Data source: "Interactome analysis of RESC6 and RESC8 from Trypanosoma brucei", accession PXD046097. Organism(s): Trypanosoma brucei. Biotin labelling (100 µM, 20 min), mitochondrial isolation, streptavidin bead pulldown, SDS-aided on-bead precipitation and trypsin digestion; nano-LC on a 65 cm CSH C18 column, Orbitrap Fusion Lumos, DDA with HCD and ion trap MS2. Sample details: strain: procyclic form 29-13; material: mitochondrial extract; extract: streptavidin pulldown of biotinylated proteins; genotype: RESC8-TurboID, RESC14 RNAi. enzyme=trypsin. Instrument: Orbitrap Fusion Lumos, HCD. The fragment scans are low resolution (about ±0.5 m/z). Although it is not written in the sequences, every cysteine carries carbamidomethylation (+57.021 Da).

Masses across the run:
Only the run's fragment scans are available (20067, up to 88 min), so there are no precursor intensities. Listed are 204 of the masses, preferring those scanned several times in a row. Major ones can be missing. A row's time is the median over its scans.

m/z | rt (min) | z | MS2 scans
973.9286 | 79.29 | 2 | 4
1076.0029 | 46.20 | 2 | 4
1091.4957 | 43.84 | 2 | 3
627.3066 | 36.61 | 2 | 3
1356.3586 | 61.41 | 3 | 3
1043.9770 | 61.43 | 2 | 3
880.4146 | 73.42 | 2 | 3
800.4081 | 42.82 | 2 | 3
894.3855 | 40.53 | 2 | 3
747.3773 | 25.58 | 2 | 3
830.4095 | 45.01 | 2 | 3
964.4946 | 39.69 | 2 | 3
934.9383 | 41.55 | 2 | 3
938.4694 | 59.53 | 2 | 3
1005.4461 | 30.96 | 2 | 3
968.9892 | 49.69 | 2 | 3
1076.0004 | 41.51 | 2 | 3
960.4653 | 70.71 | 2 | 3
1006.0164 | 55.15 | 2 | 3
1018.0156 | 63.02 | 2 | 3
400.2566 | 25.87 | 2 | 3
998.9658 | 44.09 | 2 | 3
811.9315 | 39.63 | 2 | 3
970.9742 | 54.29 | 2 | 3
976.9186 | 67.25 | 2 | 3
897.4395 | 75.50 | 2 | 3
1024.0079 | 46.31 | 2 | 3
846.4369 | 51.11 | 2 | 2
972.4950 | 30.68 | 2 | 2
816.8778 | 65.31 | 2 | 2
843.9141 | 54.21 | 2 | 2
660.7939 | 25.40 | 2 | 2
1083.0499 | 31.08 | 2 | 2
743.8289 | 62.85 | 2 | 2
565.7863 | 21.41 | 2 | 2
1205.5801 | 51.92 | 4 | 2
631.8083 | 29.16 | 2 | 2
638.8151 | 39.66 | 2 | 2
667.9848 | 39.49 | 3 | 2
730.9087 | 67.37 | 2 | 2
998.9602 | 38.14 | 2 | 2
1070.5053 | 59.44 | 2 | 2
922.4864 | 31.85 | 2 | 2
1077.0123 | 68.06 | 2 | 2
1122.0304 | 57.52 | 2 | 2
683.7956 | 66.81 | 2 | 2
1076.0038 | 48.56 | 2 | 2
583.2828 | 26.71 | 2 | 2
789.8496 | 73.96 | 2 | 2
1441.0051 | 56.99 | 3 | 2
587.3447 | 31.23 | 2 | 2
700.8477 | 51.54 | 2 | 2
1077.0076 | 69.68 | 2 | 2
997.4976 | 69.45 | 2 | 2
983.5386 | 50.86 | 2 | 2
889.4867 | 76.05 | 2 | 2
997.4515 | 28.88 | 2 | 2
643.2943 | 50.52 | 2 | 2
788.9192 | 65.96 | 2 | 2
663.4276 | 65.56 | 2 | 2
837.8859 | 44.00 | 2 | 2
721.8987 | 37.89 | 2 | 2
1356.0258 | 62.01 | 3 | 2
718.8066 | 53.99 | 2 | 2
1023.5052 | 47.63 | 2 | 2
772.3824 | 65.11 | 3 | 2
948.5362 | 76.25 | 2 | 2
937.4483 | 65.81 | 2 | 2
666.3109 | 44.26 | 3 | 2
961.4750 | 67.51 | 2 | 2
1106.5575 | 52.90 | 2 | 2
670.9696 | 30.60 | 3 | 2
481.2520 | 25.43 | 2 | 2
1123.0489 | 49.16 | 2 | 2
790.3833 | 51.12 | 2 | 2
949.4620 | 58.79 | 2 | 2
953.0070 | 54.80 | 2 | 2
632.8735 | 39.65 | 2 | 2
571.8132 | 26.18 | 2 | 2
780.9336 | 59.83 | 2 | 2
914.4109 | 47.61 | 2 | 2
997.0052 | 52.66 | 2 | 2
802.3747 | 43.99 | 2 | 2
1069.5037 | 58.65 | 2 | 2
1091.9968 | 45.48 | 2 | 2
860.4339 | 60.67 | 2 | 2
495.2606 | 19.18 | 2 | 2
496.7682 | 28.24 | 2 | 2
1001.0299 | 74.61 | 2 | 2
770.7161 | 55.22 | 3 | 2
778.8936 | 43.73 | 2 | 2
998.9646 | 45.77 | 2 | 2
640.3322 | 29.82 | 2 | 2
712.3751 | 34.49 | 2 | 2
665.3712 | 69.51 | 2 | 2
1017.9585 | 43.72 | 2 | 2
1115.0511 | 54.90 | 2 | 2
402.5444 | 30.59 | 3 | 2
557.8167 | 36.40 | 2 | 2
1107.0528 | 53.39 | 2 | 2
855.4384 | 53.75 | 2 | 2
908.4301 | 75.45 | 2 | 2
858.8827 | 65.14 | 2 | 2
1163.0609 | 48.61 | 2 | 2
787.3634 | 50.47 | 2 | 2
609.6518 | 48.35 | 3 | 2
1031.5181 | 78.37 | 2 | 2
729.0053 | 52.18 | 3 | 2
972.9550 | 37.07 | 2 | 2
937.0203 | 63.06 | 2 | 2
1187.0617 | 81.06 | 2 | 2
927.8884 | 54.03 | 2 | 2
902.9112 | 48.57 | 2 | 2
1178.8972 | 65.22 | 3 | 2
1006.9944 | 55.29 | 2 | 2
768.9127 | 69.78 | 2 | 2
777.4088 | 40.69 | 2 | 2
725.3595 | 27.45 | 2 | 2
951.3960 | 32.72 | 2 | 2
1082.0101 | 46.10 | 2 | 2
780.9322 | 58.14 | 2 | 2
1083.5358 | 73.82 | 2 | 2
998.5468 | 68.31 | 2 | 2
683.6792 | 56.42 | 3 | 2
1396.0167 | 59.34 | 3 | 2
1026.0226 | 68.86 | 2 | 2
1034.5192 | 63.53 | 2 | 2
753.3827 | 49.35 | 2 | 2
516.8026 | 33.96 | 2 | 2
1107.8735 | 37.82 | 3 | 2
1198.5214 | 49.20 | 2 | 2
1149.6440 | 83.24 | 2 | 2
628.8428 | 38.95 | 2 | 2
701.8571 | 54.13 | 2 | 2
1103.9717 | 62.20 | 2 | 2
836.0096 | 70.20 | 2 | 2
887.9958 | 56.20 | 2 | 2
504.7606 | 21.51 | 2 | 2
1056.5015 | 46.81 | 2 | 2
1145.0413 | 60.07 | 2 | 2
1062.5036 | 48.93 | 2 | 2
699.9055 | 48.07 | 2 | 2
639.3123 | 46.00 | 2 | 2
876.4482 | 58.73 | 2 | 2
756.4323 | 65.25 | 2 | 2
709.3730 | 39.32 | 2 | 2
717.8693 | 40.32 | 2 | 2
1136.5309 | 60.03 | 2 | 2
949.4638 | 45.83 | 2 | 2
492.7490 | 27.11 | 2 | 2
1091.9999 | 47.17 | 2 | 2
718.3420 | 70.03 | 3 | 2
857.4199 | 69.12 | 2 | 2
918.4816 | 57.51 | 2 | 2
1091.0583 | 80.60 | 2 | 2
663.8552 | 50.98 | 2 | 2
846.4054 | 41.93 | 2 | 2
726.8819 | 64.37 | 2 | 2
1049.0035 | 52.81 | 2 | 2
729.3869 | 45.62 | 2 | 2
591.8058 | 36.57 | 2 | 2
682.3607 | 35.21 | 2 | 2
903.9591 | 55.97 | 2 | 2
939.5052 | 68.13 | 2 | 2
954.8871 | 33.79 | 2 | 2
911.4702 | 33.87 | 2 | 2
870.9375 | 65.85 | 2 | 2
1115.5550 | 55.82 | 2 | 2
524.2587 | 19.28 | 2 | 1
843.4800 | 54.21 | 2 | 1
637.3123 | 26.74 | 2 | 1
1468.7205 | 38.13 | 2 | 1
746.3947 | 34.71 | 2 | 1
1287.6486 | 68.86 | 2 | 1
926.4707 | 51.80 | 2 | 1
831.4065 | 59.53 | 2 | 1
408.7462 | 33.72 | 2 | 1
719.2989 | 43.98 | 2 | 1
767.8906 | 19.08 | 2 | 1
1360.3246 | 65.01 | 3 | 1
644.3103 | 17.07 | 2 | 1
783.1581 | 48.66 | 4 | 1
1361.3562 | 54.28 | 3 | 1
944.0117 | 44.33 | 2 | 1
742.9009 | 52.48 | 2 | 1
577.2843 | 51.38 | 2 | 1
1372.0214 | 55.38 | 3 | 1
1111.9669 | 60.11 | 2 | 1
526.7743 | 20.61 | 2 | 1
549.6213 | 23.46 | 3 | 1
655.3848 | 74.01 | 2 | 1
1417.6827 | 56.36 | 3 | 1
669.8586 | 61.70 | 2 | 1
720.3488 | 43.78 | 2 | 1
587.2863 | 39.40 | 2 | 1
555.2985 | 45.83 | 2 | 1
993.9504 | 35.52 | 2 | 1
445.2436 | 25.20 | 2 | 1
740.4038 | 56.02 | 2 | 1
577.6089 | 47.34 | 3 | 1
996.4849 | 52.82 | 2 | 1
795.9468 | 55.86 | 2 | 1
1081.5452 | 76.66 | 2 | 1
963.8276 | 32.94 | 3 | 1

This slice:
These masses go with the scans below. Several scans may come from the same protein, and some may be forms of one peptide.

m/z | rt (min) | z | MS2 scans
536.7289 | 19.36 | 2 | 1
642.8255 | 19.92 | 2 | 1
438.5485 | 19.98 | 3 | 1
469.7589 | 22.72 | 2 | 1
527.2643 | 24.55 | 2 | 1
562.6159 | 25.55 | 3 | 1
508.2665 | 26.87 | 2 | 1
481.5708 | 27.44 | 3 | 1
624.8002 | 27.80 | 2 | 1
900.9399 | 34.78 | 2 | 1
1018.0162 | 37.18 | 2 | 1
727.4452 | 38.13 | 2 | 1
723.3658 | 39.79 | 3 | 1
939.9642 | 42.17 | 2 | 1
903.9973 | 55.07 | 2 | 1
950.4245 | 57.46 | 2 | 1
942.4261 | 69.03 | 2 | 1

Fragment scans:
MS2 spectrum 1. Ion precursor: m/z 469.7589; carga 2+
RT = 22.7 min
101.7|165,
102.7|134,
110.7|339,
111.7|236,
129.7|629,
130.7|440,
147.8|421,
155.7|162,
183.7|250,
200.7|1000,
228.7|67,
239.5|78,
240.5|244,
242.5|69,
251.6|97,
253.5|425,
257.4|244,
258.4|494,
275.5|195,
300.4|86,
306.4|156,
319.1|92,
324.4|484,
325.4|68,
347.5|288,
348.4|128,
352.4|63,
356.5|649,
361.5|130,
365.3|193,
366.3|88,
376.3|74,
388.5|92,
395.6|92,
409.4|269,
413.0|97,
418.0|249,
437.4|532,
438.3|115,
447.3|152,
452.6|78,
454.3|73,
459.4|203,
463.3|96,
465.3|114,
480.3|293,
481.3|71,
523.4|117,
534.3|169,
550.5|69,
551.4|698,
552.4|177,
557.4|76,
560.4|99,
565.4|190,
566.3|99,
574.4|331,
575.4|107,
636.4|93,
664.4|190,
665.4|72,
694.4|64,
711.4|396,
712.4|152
Peak assignments: 356.5 y6++ | 365.3 b3+ | 413.0 y7++ | 459.4 y4+ | 463.3 b4-NH3+ | 480.3 b4+ | 481.3 b4+ 13C | 523.4 a5+ | 534.3 b5-NH3+ | 551.4 b5+ | 552.4 b5+ 13C | 557.4 y5-NH3+ | 574.4 y5+ | 575.4 y5+ 13C | 664.4 b6+ | 665.4 b6+ 13C | 694.4 y6-NH3+ | 711.4 y6+ | 712.4 y6+ 13C
First choice: NLHDAIQK 99%

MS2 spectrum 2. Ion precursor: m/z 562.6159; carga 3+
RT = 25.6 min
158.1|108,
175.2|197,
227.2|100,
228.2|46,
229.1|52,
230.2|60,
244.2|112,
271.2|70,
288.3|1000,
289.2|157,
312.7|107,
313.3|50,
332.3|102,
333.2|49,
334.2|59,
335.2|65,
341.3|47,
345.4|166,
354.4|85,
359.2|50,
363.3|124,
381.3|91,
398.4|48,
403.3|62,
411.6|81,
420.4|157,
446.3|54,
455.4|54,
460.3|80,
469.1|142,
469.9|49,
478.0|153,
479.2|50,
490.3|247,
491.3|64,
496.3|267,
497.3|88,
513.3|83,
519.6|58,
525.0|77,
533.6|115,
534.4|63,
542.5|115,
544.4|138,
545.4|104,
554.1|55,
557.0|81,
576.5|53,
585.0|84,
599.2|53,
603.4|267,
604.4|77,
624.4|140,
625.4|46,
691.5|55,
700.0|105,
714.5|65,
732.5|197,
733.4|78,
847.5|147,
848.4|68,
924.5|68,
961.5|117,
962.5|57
Peak assignments: 175.2 y1+ | 227.2 b2-NH3+ | 244.2 b2+ | 271.2 y2-NH3+ | 288.3 y2+ | 312.7 b5++ | 363.3 b6++ or b3-H2O+ | 381.3 b3+ | 403.3 y3+ | 420.4 b7++ | 478.0 b8++ | 490.3 y4+ | 491.3 y4+ 13C | 496.3 b4+ | 497.3 b4+ 13C | 542.5 b9++ | 557.0 parent-H2O+++ | 603.4 y5+ | 604.4 y5+ 13C | 624.4 b5+ | 625.4 b5+ 13C | 700.0 b12++ | 714.5 y6-H2O+ | 732.5 y6+ | 733.4 y6+ 13C | 847.5 y7+ | 848.4 y7+ 13C | 961.5 y8+ | 962.5 y8+ 13C
First choice: SRHDKTNDELSDLR 99%

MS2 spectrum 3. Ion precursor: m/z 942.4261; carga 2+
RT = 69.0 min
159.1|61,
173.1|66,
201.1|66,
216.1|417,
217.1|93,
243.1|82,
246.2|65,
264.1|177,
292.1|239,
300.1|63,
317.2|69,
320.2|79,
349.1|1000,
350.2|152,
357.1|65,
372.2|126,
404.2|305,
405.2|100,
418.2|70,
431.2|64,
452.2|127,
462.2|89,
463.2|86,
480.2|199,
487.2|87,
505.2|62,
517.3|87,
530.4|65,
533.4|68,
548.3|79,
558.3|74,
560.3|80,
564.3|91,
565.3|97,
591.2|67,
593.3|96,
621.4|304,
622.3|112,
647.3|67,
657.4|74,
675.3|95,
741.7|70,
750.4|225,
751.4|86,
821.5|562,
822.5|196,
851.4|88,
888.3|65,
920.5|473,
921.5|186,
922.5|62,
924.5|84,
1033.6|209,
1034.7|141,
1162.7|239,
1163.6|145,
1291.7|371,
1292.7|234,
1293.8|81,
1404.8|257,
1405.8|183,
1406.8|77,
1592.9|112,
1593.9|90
Peak assignments: 246.2 y2+ | 264.1 a2+ | 292.1 b2+ | 300.1 y3-NH3+ | 317.2 y3+ | 349.1 b3+ | 350.2 b3+ 13C | 404.2 y4+ | 405.2 y4+ 13C | 452.2 a4+ | 462.2 b4-H2O+ | 480.2 b4+ | 517.3 y10++ | 564.3 y5+ | 565.3 a5+ | 593.3 b5+ | 621.4 y6+ | 622.3 y6+ 13C | 750.4 y7+ | 751.4 y7+ 13C | 821.5 y8+ | 822.5 y8+ 13C | 851.4 b7+ | 920.5 y9+ | 921.5 y9+ 13C | 1033.6 y10+ | 1034.7 y10+ 13C | 1162.7 y11+ | 1163.6 y11+ 13C | 1291.7 y12+ | 1292.7 y12+ 13C | 1404.8 y13+ | 1405.8 y13+ 13C | 1592.9 y15+ | 1593.9 y15+ 13C
First choice: CMGMLEEIVAEGCSAVK 99%

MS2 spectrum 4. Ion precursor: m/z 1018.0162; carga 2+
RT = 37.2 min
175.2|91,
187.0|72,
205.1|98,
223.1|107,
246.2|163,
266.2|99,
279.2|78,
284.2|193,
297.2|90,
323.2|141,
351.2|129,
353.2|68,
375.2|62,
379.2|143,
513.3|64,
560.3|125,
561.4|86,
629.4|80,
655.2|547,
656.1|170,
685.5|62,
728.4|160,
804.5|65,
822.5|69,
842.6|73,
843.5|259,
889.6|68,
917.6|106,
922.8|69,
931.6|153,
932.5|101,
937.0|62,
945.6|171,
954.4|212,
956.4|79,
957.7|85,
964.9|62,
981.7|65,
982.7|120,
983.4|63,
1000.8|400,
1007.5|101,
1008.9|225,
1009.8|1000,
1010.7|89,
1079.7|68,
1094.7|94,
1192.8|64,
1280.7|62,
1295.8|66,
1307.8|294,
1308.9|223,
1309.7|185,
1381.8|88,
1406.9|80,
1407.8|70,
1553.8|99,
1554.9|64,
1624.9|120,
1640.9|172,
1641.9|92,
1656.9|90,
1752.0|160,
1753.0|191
Peak assignments: 266.2 y2-H2O+ | 284.2 y2+ | 513.3 b4+ | 629.4 y5+ | 728.4 y6+ | 804.5 b6+ | 843.5 y7+ | 932.5 b7+ | 1079.7 b8+ | 1192.8 b9+ | 1307.8 b10+ | 1308.9 b10+ 13C | 1406.9 b11+ | 1407.8 b11+ 13C | 1752.0 b14+ | 1753.0 b14+ 13C
First choice: RKVEYQQFLDVCGQHK 99%

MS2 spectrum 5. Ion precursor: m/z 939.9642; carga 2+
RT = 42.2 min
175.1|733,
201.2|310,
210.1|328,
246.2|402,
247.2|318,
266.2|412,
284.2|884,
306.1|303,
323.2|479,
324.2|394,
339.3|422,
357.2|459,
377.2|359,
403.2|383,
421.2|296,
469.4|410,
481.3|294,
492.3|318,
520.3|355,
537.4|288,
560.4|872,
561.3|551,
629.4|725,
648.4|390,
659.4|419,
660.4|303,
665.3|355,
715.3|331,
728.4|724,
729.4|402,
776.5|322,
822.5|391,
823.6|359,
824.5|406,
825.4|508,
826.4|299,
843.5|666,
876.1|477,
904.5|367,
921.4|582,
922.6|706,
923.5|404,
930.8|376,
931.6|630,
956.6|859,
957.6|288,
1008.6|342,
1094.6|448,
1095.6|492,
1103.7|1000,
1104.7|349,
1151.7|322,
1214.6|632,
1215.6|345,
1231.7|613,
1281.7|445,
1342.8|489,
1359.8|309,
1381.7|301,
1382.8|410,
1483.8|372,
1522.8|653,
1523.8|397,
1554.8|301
Against scan 4, the neutral mass is about 156.10 Da lighter. Recurring here: scan 4's y2+, y5+, y6+ and y7+. Shifted by that mass: scan 4's b4+ to 357.2 (b3+ here), b6+ to 648.4 (b5+ here), b7+ to 776.5 (b6+ here), b10+ to 1151.7 (b9+ here).
Peak assignments: 284.2 y2+ | 339.3 b3-H2O+ | 357.2 b3+ | 469.4 y4+ | 520.3 b4+ | 629.4 y5+ | 648.4 b5+ | 728.4 y6+ | 729.4 y6+ 13C | 776.5 b6+ | 843.5 y7+ | 876.1 y14++ | 930.8 parent-H2O++ | 956.6 y8+ | 957.6 y8+ 13C | 1103.7 y9+ | 1104.7 y9+ 13C | 1151.7 b9+ | 1231.7 y10+ | 1359.8 y11+ | 1522.8 y12+ | 1523.8 y12+ 13C
First choice: KVEYQQFLDVCGQHK 99%

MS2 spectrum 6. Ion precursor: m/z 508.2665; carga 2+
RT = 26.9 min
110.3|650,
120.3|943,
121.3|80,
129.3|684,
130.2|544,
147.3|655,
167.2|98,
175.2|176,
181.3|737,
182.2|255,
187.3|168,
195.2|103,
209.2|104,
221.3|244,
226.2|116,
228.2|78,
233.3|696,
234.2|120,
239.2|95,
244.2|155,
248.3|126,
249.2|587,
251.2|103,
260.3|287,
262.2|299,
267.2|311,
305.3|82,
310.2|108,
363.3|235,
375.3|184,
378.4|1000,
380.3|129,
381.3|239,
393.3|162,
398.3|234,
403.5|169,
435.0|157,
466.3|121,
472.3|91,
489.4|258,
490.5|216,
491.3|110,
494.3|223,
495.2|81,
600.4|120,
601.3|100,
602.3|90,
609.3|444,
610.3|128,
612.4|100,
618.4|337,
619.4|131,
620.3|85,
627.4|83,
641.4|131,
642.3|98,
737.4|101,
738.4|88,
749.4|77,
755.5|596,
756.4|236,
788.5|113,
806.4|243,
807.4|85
Peak assignments: 110.3 H immonium | 147.3 y1+ | 233.3 a2+ | 244.2 y2-H2O+ or b2-NH3+ | 262.2 y2+ | 375.3 y3+ | 378.4 y6++ | 380.3 b3-H2O+ | 398.3 b3+ | 435.0 y7++ | 489.4 y4+ | 600.4 y5-H2O+ | 618.4 y5+ | 619.4 y5+ 13C | 641.4 b5+ | 737.4 b6-NH3+ or y6-H2O+ | 755.5 y6+ | 756.4 y6+ 13C
First choice: FIHENLDK 99%

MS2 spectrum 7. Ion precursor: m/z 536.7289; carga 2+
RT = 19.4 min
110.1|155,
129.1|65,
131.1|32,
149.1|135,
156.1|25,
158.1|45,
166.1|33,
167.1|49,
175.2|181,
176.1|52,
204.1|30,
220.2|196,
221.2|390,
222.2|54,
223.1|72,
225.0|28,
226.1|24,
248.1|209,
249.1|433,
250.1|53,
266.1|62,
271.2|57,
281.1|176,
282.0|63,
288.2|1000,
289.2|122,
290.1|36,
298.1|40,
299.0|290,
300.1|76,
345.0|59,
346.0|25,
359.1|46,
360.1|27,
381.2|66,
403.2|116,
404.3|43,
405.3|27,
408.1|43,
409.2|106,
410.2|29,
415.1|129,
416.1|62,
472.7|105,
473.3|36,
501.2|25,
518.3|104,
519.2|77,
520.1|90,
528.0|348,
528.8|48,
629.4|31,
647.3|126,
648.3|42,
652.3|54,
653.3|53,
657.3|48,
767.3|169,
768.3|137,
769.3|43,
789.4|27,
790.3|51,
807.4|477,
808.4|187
Peak assignments: 110.1 H immonium | 158.1 y1-NH3+ | 175.2 y1+ | 248.1 b2-H2O+ | 249.1 b2-NH3+ | 266.1 b2+ | 271.2 y2-NH3+ | 288.2 y2+ | 403.2 y3+ | 408.1 b3-H2O+ | 409.2 b3-NH3+ | 410.2 b3-NH3+ 13C | 472.7 y7++ | 518.3 y4+ | 528.0 parent-H2O++ | 629.4 y5-H2O+ | 647.3 y5+ | 648.3 y5+ 13C | 652.3 b5-H2O+ | 767.3 b6-H2O+ | 789.4 y6-H2O+ | 790.3 y6-NH3+ | 807.4 y6+ | 808.4 y6+ 13C
First choice: QHCEDDLR 99%

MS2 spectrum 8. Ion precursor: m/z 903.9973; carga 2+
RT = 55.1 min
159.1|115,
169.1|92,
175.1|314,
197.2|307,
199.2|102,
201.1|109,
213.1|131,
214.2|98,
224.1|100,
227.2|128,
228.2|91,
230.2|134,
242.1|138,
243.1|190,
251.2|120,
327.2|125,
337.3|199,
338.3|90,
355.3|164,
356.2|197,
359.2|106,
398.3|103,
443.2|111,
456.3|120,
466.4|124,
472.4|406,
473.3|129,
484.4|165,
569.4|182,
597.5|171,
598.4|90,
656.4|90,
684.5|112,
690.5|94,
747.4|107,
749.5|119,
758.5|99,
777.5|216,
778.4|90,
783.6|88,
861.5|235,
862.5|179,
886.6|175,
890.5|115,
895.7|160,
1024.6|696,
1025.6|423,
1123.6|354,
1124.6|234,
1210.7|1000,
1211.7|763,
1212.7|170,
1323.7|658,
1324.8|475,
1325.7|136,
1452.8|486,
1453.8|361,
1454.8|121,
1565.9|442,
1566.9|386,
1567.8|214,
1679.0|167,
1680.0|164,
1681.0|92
Peak assignments: 175.1 y1+ | 242.1 b2+ | 327.2 a3+ | 337.3 b3-H2O+ | 355.3 b3+ | 359.2 y3+ | 466.4 b4-H2O+ | 472.4 y4+ | 473.3 y4+ 13C | 484.4 b4+ | 569.4 y5-H2O+ or a5+ | 597.5 b5+ | 598.4 b5+ 13C | 684.5 b6+ | 747.4 y6+ | 783.6 b7+ | 861.5 y7+ | 1024.6 y8+ | 1025.6 y8+ 13C | 1123.6 y9+ | 1124.6 y9+ 13C | 1210.7 y10+ | 1211.7 y10+ 13C | 1323.7 y11+ | 1324.8 y11+ 13C | 1452.8 y12+ | 1453.8 y12+ 13C | 1565.9 y13+ | 1566.9 y13+ 13C | 1679.0 y14+ | 1680.0 y14+ 13C
First choice: KLLELSVYNCDLALR 99%

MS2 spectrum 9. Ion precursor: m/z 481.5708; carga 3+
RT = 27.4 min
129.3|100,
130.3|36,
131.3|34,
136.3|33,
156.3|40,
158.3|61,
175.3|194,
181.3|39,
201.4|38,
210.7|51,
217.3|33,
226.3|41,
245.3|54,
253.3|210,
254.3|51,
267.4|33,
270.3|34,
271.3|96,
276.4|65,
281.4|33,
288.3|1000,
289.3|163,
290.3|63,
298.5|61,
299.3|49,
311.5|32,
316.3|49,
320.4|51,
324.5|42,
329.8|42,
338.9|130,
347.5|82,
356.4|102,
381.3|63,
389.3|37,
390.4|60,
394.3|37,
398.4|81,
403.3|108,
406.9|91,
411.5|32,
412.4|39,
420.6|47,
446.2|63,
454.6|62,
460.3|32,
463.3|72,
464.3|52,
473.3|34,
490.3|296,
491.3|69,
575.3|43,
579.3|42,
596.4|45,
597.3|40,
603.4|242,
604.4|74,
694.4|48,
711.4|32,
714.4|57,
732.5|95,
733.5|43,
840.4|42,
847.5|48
Compared with scan 2, the neutral mass is about 243.14 Da lighter. Shared peaks include that scan's y1+, y2+, y3+, y4+, y5+, y6+ and y7+. Shifted by that mass, divided by the ion's charge: scan 2's b4+ to 253.3 (b2+ here), b5+ to 381.3 (b3+ here), b8++ to 356.4 (b6++ here).
Peak assignments: 175.3 y1+ | 253.3 b2+ | 270.3 y2-H2O+ | 271.3 y2-NH3+ | 288.3 y2+ | 347.5 b6-H2O++ or b9+++ | 356.4 b6++ | 381.3 b3+ | 403.3 y3+ | 490.3 y4+ | 491.3 y4+ 13C | 579.3 b5-NH3+ | 596.4 b5+ | 603.4 y5+ | 604.4 y5+ 13C | 711.4 b6+ | 732.5 y6+ | 733.5 y6+ 13C | 840.4 b7+ | 847.5 y7+
First choice: HDKTNDELSDLR 99%

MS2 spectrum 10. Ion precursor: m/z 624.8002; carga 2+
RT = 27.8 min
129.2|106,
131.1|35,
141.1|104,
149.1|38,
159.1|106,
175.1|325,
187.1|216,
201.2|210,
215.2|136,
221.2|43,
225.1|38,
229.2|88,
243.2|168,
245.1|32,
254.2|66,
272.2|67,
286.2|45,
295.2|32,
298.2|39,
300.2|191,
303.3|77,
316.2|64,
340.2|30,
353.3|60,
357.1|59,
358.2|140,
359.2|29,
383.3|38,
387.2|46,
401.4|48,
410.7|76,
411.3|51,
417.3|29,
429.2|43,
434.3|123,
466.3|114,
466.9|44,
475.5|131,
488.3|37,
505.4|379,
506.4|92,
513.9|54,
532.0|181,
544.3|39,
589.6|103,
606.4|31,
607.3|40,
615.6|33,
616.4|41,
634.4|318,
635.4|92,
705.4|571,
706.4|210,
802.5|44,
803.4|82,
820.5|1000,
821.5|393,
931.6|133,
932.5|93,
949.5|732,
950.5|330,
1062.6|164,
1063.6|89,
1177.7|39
Peak assignments: 159.1 a2+ | 175.1 y1+ | 187.1 b2+ | 272.2 a3+ | 286.2 y2-NH3+ | 300.2 b3+ | 303.3 y2+ | 353.3 y6++ | 401.4 a4+ | 410.7 y7++ | 411.3 b4-H2O+ | 417.3 y3-NH3+ | 429.2 b4+ | 434.3 y3+ | 466.3 y8-H2O++ | 475.5 y8++ | 488.3 y4-NH3+ | 505.4 y4+ | 506.4 y4+ 13C | 532.0 y9++ | 544.3 b5+ | 589.6 y10++ | 634.4 y5+ | 635.4 y5+ 13C | 705.4 y6+ | 706.4 y6+ 13C | 802.5 y7-H2O+ | 803.4 y7-NH3+ | 820.5 y7+ | 821.5 y7+ 13C | 931.6 y8-H2O+ | 949.5 y8+ | 950.5 y8+ 13C | 1062.6 y9+ | 1063.6 y9+ 13C | 1177.7 y10+
First choice: ADLEDAEAMKR 99%

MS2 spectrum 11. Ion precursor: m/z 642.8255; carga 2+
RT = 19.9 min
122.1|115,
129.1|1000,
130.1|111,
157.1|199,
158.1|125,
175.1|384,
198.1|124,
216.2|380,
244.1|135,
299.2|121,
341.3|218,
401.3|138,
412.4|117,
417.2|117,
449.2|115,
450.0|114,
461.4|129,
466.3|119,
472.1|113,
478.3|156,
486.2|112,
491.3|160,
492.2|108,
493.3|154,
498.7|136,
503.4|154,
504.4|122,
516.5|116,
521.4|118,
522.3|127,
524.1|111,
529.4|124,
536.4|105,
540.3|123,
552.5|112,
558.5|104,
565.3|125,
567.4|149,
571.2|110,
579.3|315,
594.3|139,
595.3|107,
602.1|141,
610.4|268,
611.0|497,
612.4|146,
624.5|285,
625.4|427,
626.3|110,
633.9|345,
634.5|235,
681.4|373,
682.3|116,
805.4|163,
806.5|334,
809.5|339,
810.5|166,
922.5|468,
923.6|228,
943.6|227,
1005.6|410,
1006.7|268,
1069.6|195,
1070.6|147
Peak assignments: 157.1 y1-H2O+ | 175.1 y1+ | 198.1 b2-H2O+ | 216.2 b2+ | 341.3 y5++ | 466.3 y3+ | 594.3 y4+ | 633.9 parent-H2O++ | 681.4 y5+ | 682.3 y5+ 13C | 809.5 y6+ | 810.5 y6+ 13C | 922.5 y7+ | 923.6 y7+ 13C | 1069.6 y8+ | 1070.6 y8+ 13C
First choice: SKM[Oxidation]LQSQQYR 99%

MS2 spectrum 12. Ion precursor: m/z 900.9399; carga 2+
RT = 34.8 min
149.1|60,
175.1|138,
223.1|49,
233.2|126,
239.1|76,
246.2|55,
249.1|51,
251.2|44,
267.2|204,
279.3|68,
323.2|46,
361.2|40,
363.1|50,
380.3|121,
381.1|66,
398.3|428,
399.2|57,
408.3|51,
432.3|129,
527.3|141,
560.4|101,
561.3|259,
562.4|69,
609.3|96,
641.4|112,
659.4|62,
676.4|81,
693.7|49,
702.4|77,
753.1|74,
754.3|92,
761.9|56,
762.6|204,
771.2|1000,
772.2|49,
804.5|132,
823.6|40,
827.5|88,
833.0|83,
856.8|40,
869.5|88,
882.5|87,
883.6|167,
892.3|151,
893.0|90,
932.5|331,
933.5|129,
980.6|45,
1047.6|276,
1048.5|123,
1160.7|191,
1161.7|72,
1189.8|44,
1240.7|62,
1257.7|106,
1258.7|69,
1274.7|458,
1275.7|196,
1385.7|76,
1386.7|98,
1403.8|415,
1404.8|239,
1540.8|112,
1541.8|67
Compared with scan 6, this peptide measures about 785.35 Da heavier. Shared peaks include that scan's b3+ and b5+. Moved by the same mass: that scan's y1+ to 932.5 (y7+ here), y2+ to 1047.6 (y8+ here), y3+ to 1160.7 (y9+ here), y4+ to 1274.7 (y10+ here), y5+ to 1403.8 (y11+ here).
Peak assignments: 175.1 y1+ | 233.2 a2+ | 361.2 y2+ | 380.3 b3-H2O+ | 398.3 b3+ | 399.2 b3+ 13C | 432.3 y3+ | 527.3 b4+ | 561.3 y4+ | 562.4 y4+ 13C | 641.4 b5+ | 659.4 y5-NH3+ | 676.4 y5+ | 702.4 y11++ | 754.3 b6+ | 761.9 y12-H2O++ | 771.2 y12++ | 804.5 y6+ | 827.5 y13++ | 869.5 b7+ | 892.3 parent-H2O++ | 932.5 y7+ | 933.5 y7+ 13C | 980.6 b8-NH3+ | 1047.6 y8+ | 1048.5 y8+ 13C | 1160.7 y9+ | 1161.7 y9+ 13C | 1240.7 b10+ | 1257.7 y10-NH3+ | 1258.7 y10-NH3+ 13C | 1274.7 y10+ | 1275.7 y10+ 13C | 1385.7 y11-H2O+ | 1386.7 y11-NH3+ | 1403.8 y11+ | 1404.8 y11+ 13C | 1540.8 y12+ | 1541.8 y12+ 13C
First choice: FIHENLDKQDEAWR 99%

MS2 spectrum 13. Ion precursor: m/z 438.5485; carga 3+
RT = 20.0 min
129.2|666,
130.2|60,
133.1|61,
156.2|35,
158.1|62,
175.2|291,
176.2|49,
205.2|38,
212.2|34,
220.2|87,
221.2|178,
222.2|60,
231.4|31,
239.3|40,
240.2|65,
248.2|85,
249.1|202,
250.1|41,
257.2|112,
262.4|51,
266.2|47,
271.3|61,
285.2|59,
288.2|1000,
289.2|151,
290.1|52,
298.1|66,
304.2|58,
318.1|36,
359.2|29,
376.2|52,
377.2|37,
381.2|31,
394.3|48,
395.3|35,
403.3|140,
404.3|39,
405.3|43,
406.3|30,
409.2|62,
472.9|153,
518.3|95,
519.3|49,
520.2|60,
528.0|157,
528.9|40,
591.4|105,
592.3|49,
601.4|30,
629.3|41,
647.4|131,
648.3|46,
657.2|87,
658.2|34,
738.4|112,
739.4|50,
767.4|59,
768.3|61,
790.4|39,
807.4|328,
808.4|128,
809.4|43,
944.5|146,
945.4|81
Relative to scan 7, this peptide measures about 241.18 Da heavier. The peaks in common include that scan's y1+, y2+, y3+, y4+, y5+, y6+ and y7++.
Peak assignments: 158.1 y1-NH3+ | 175.2 y1+ | 271.3 y2-NH3+ | 288.2 y2+ | 403.3 y3+ | 472.9 y7++ | 518.3 y4+ | 528.0 y8-H2O++ | 629.3 y5-H2O+ | 647.4 y5+ | 648.3 y5+ 13C | 807.4 y6+ | 808.4 y6+ 13C | 944.5 y7+ | 945.4 y7+ 13C
First choice: LKQHCEDDLR 99%

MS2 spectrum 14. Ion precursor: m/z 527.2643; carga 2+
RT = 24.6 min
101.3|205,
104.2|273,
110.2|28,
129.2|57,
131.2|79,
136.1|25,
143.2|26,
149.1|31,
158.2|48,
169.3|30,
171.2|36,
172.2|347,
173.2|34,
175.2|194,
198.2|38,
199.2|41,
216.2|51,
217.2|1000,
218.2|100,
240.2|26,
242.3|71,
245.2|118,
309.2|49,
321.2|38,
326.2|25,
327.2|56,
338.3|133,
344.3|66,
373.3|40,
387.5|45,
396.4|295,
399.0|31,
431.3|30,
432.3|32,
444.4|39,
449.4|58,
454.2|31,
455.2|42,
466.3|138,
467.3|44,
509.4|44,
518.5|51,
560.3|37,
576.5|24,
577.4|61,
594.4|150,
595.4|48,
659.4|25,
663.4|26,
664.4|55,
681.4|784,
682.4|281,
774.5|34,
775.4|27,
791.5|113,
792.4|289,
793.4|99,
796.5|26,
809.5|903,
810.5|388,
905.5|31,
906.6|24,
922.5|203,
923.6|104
Compared with scan 11, the neutral mass is about 231.12 Da lighter. The peaks in common include scan 11's y1+, y3+, y4+, y5+, y6+ and y7+.
Peak assignments: 136.1 Y immonium | 158.2 y1-NH3+ | 175.2 y1+ | 217.2 a2+ | 245.2 b2+ | 321.2 y2-NH3+ | 338.3 y2+ | 373.3 b3+ | 396.4 y6-H2O++ | 432.3 a4+ | 449.4 y3-NH3+ | 466.3 y3+ | 467.3 y3+ 13C | 560.3 a5+ | 577.4 y4-NH3+ | 594.4 y4+ | 595.4 y4+ 13C | 663.4 y5-H2O+ | 664.4 y5-NH3+ | 681.4 y5+ | 682.4 y5+ 13C | 791.5 y6-H2O+ | 792.4 y6-NH3+ | 793.4 y6-NH3+ 13C | 809.5 y6+ | 810.5 y6+ 13C | 905.5 y7-NH3+ | 922.5 y7+ | 923.6 y7+ 13C
First choice: MLQSQQYR 99%

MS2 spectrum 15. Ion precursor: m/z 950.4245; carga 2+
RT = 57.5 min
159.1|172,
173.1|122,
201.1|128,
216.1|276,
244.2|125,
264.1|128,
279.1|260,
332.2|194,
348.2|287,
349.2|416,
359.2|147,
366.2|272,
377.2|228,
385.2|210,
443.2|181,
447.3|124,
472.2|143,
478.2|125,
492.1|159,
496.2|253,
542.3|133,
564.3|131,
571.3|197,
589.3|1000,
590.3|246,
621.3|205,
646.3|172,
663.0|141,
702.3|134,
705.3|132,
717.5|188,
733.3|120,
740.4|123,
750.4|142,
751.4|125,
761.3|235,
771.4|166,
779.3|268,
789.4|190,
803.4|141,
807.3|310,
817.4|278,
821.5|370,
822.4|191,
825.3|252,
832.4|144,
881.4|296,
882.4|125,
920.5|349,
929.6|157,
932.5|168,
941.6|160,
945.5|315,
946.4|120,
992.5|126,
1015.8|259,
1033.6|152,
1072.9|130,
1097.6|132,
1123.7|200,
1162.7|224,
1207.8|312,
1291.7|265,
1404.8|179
Relative to scan 3, this peptide measures about 16.00 Da heavier. The peaks in common include scan 3's y6+, y7+, y8+, y9+, y10+, y11+, y12+ and y13+. Moved by the same mass: that scan's b4+ to 496.2.
Peak assignments: 264.1 a2+ | 349.2 b3+ | 478.2 b4-H2O+ | 496.2 b4+ | 564.3 y5+ | 621.3 y6+ | 646.3 y12++ | 733.3 y7-NH3+ | 750.4 y7+ | 803.4 y8-H2O+ | 821.5 y8+ | 822.4 y8+ 13C | 920.5 y9+ | 941.6 parent-H2O++ | 1033.6 y10+ | 1162.7 y11+ | 1291.7 y12+ | 1404.8 y13+
First choice: CMGM[Oxidation]LEEIVAEGCSAVK 85%; or CM[Oxidation]GMLEEIVAEGCSAVK 15%

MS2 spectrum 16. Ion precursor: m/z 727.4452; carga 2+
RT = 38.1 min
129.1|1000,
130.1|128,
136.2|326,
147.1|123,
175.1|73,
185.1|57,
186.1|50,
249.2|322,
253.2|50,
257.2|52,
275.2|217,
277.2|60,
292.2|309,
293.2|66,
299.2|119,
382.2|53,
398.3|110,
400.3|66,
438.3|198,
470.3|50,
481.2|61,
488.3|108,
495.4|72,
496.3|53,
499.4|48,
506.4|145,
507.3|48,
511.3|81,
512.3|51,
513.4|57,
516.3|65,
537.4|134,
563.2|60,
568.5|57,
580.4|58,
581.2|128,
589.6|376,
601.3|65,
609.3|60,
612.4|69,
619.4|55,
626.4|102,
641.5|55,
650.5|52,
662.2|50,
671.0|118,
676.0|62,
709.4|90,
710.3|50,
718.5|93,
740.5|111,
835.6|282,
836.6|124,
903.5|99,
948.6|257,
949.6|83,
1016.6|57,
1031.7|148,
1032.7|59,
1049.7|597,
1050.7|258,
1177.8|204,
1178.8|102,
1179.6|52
Peak assignments: 129.1 y1-H2O+ | 136.2 Y immonium | 147.1 y1+ | 249.2 a2+ | 275.2 y2+ | 277.2 b2+ | 438.3 y3+ | 488.3 b4-H2O+ | 506.4 b4+ | 507.3 b4+ 13C | 537.4 y4+ | 589.6 y10++ | 601.3 b5-H2O+ | 619.4 b5+ | 650.5 y5+ | 671.0 y11++ | 718.5 parent-H2O++ | 835.6 y7+ | 836.6 y7+ 13C | 948.6 y8+ | 949.6 y8+ 13C | 1016.6 b9+ | 1031.7 y9-H2O+ | 1049.7 y9+ | 1050.7 y9+ 13C | 1177.8 y10+ | 1178.8 y10+ 13C
First choice: LYKTLGQLVYKK 99%

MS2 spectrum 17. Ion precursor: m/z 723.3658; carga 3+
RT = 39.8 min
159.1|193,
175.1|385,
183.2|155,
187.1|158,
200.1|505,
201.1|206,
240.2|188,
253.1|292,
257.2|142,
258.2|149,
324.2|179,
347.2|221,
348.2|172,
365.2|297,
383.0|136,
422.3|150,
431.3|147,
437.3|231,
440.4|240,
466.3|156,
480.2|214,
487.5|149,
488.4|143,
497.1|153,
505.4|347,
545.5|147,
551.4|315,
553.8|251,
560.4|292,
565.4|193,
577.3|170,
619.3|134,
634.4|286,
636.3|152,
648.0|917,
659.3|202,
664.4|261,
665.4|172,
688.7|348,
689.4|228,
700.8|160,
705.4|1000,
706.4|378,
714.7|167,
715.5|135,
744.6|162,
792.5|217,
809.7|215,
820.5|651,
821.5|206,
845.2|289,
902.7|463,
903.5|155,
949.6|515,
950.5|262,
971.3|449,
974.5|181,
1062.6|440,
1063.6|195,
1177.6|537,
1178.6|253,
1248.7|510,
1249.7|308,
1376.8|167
Against scan 10, this peptide measures about 919.49 Da heavier. Recurring here: that scan's y1+, y4+, y5+, y6+, y7+, y8+, y9+ and y10+.
Peak assignments: 175.1 y1+ | 183.2 b3++ | 200.1 a2+ | 347.2 b3-H2O+ | 365.2 b3+ | 480.2 b4+ | 487.5 b9-H2O++ | 505.4 y4+ | 551.4 b5+ | 553.8 b10++ | 634.4 y5+ | 648.0 y17+++ | 664.4 b6+ | 688.7 y12++ | 705.4 y6+ | 706.4 y6+ 13C | 792.5 b7+ | 809.7 y14++ | 820.5 y7+ | 821.5 y7+ 13C | 845.2 y15++ | 902.7 y16++ | 949.6 y8+ | 950.5 y8+ 13C | 971.3 y17++ | 974.5 b9-NH3+ | 1062.6 y9+ | 1063.6 y9+ 13C | 1177.6 y10+ | 1178.6 y10+ 13C | 1248.7 y11+ | 1249.7 y11+ 13C | 1376.8 y12+
First choice: NLHDAIQKADLEDAEAMKR 99%

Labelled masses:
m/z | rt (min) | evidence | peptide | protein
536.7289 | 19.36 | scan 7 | QHCEDDLR | PFRA
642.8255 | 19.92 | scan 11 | SKM[Oxidation]LQSQQYR | PFRA
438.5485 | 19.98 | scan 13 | LKQHCEDDLR | PFRA
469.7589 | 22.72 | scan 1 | NLHDAIQK | PFRA
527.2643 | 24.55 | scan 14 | MLQSQQYR | PFRA
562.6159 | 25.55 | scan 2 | SRHDKTNDELSDLR | PFRA
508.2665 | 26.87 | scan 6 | FIHENLDK | PFRA
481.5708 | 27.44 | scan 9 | HDKTNDELSDLR | PFRA
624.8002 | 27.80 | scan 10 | ADLEDAEAMKR | PFRA
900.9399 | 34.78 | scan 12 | FIHENLDKQDEAWR | PFRA
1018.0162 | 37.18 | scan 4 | RKVEYQQFLDVCGQHK | PFRA
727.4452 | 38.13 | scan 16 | LYKTLGQLVYKK | PFRA
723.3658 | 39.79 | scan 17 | NLHDAIQKADLEDAEAMKR | PFRA
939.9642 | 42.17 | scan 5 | KVEYQQFLDVCGQHK | PFRA
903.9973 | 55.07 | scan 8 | KLLELSVYNCDLALR | PFRA
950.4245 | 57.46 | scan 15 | CMGM[Oxidation]LEEIVAEGCSAVK (site uncertain) | PFRA
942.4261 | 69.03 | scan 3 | CMGMLEEIVAEGCSAVK | PFRA

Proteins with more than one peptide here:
- Scans 1, 2, 3, 4, 5, 6, 7, 8, 9, 10, 11, 12, 13, 14, 15, 16 and 17: 16 peptides of 69 kDa paraflagellar rod protein (PFRA, P22225). These scans cover residues 290-318, 329-342, 375-436, 450-461 and 582-591 of its 600 residues.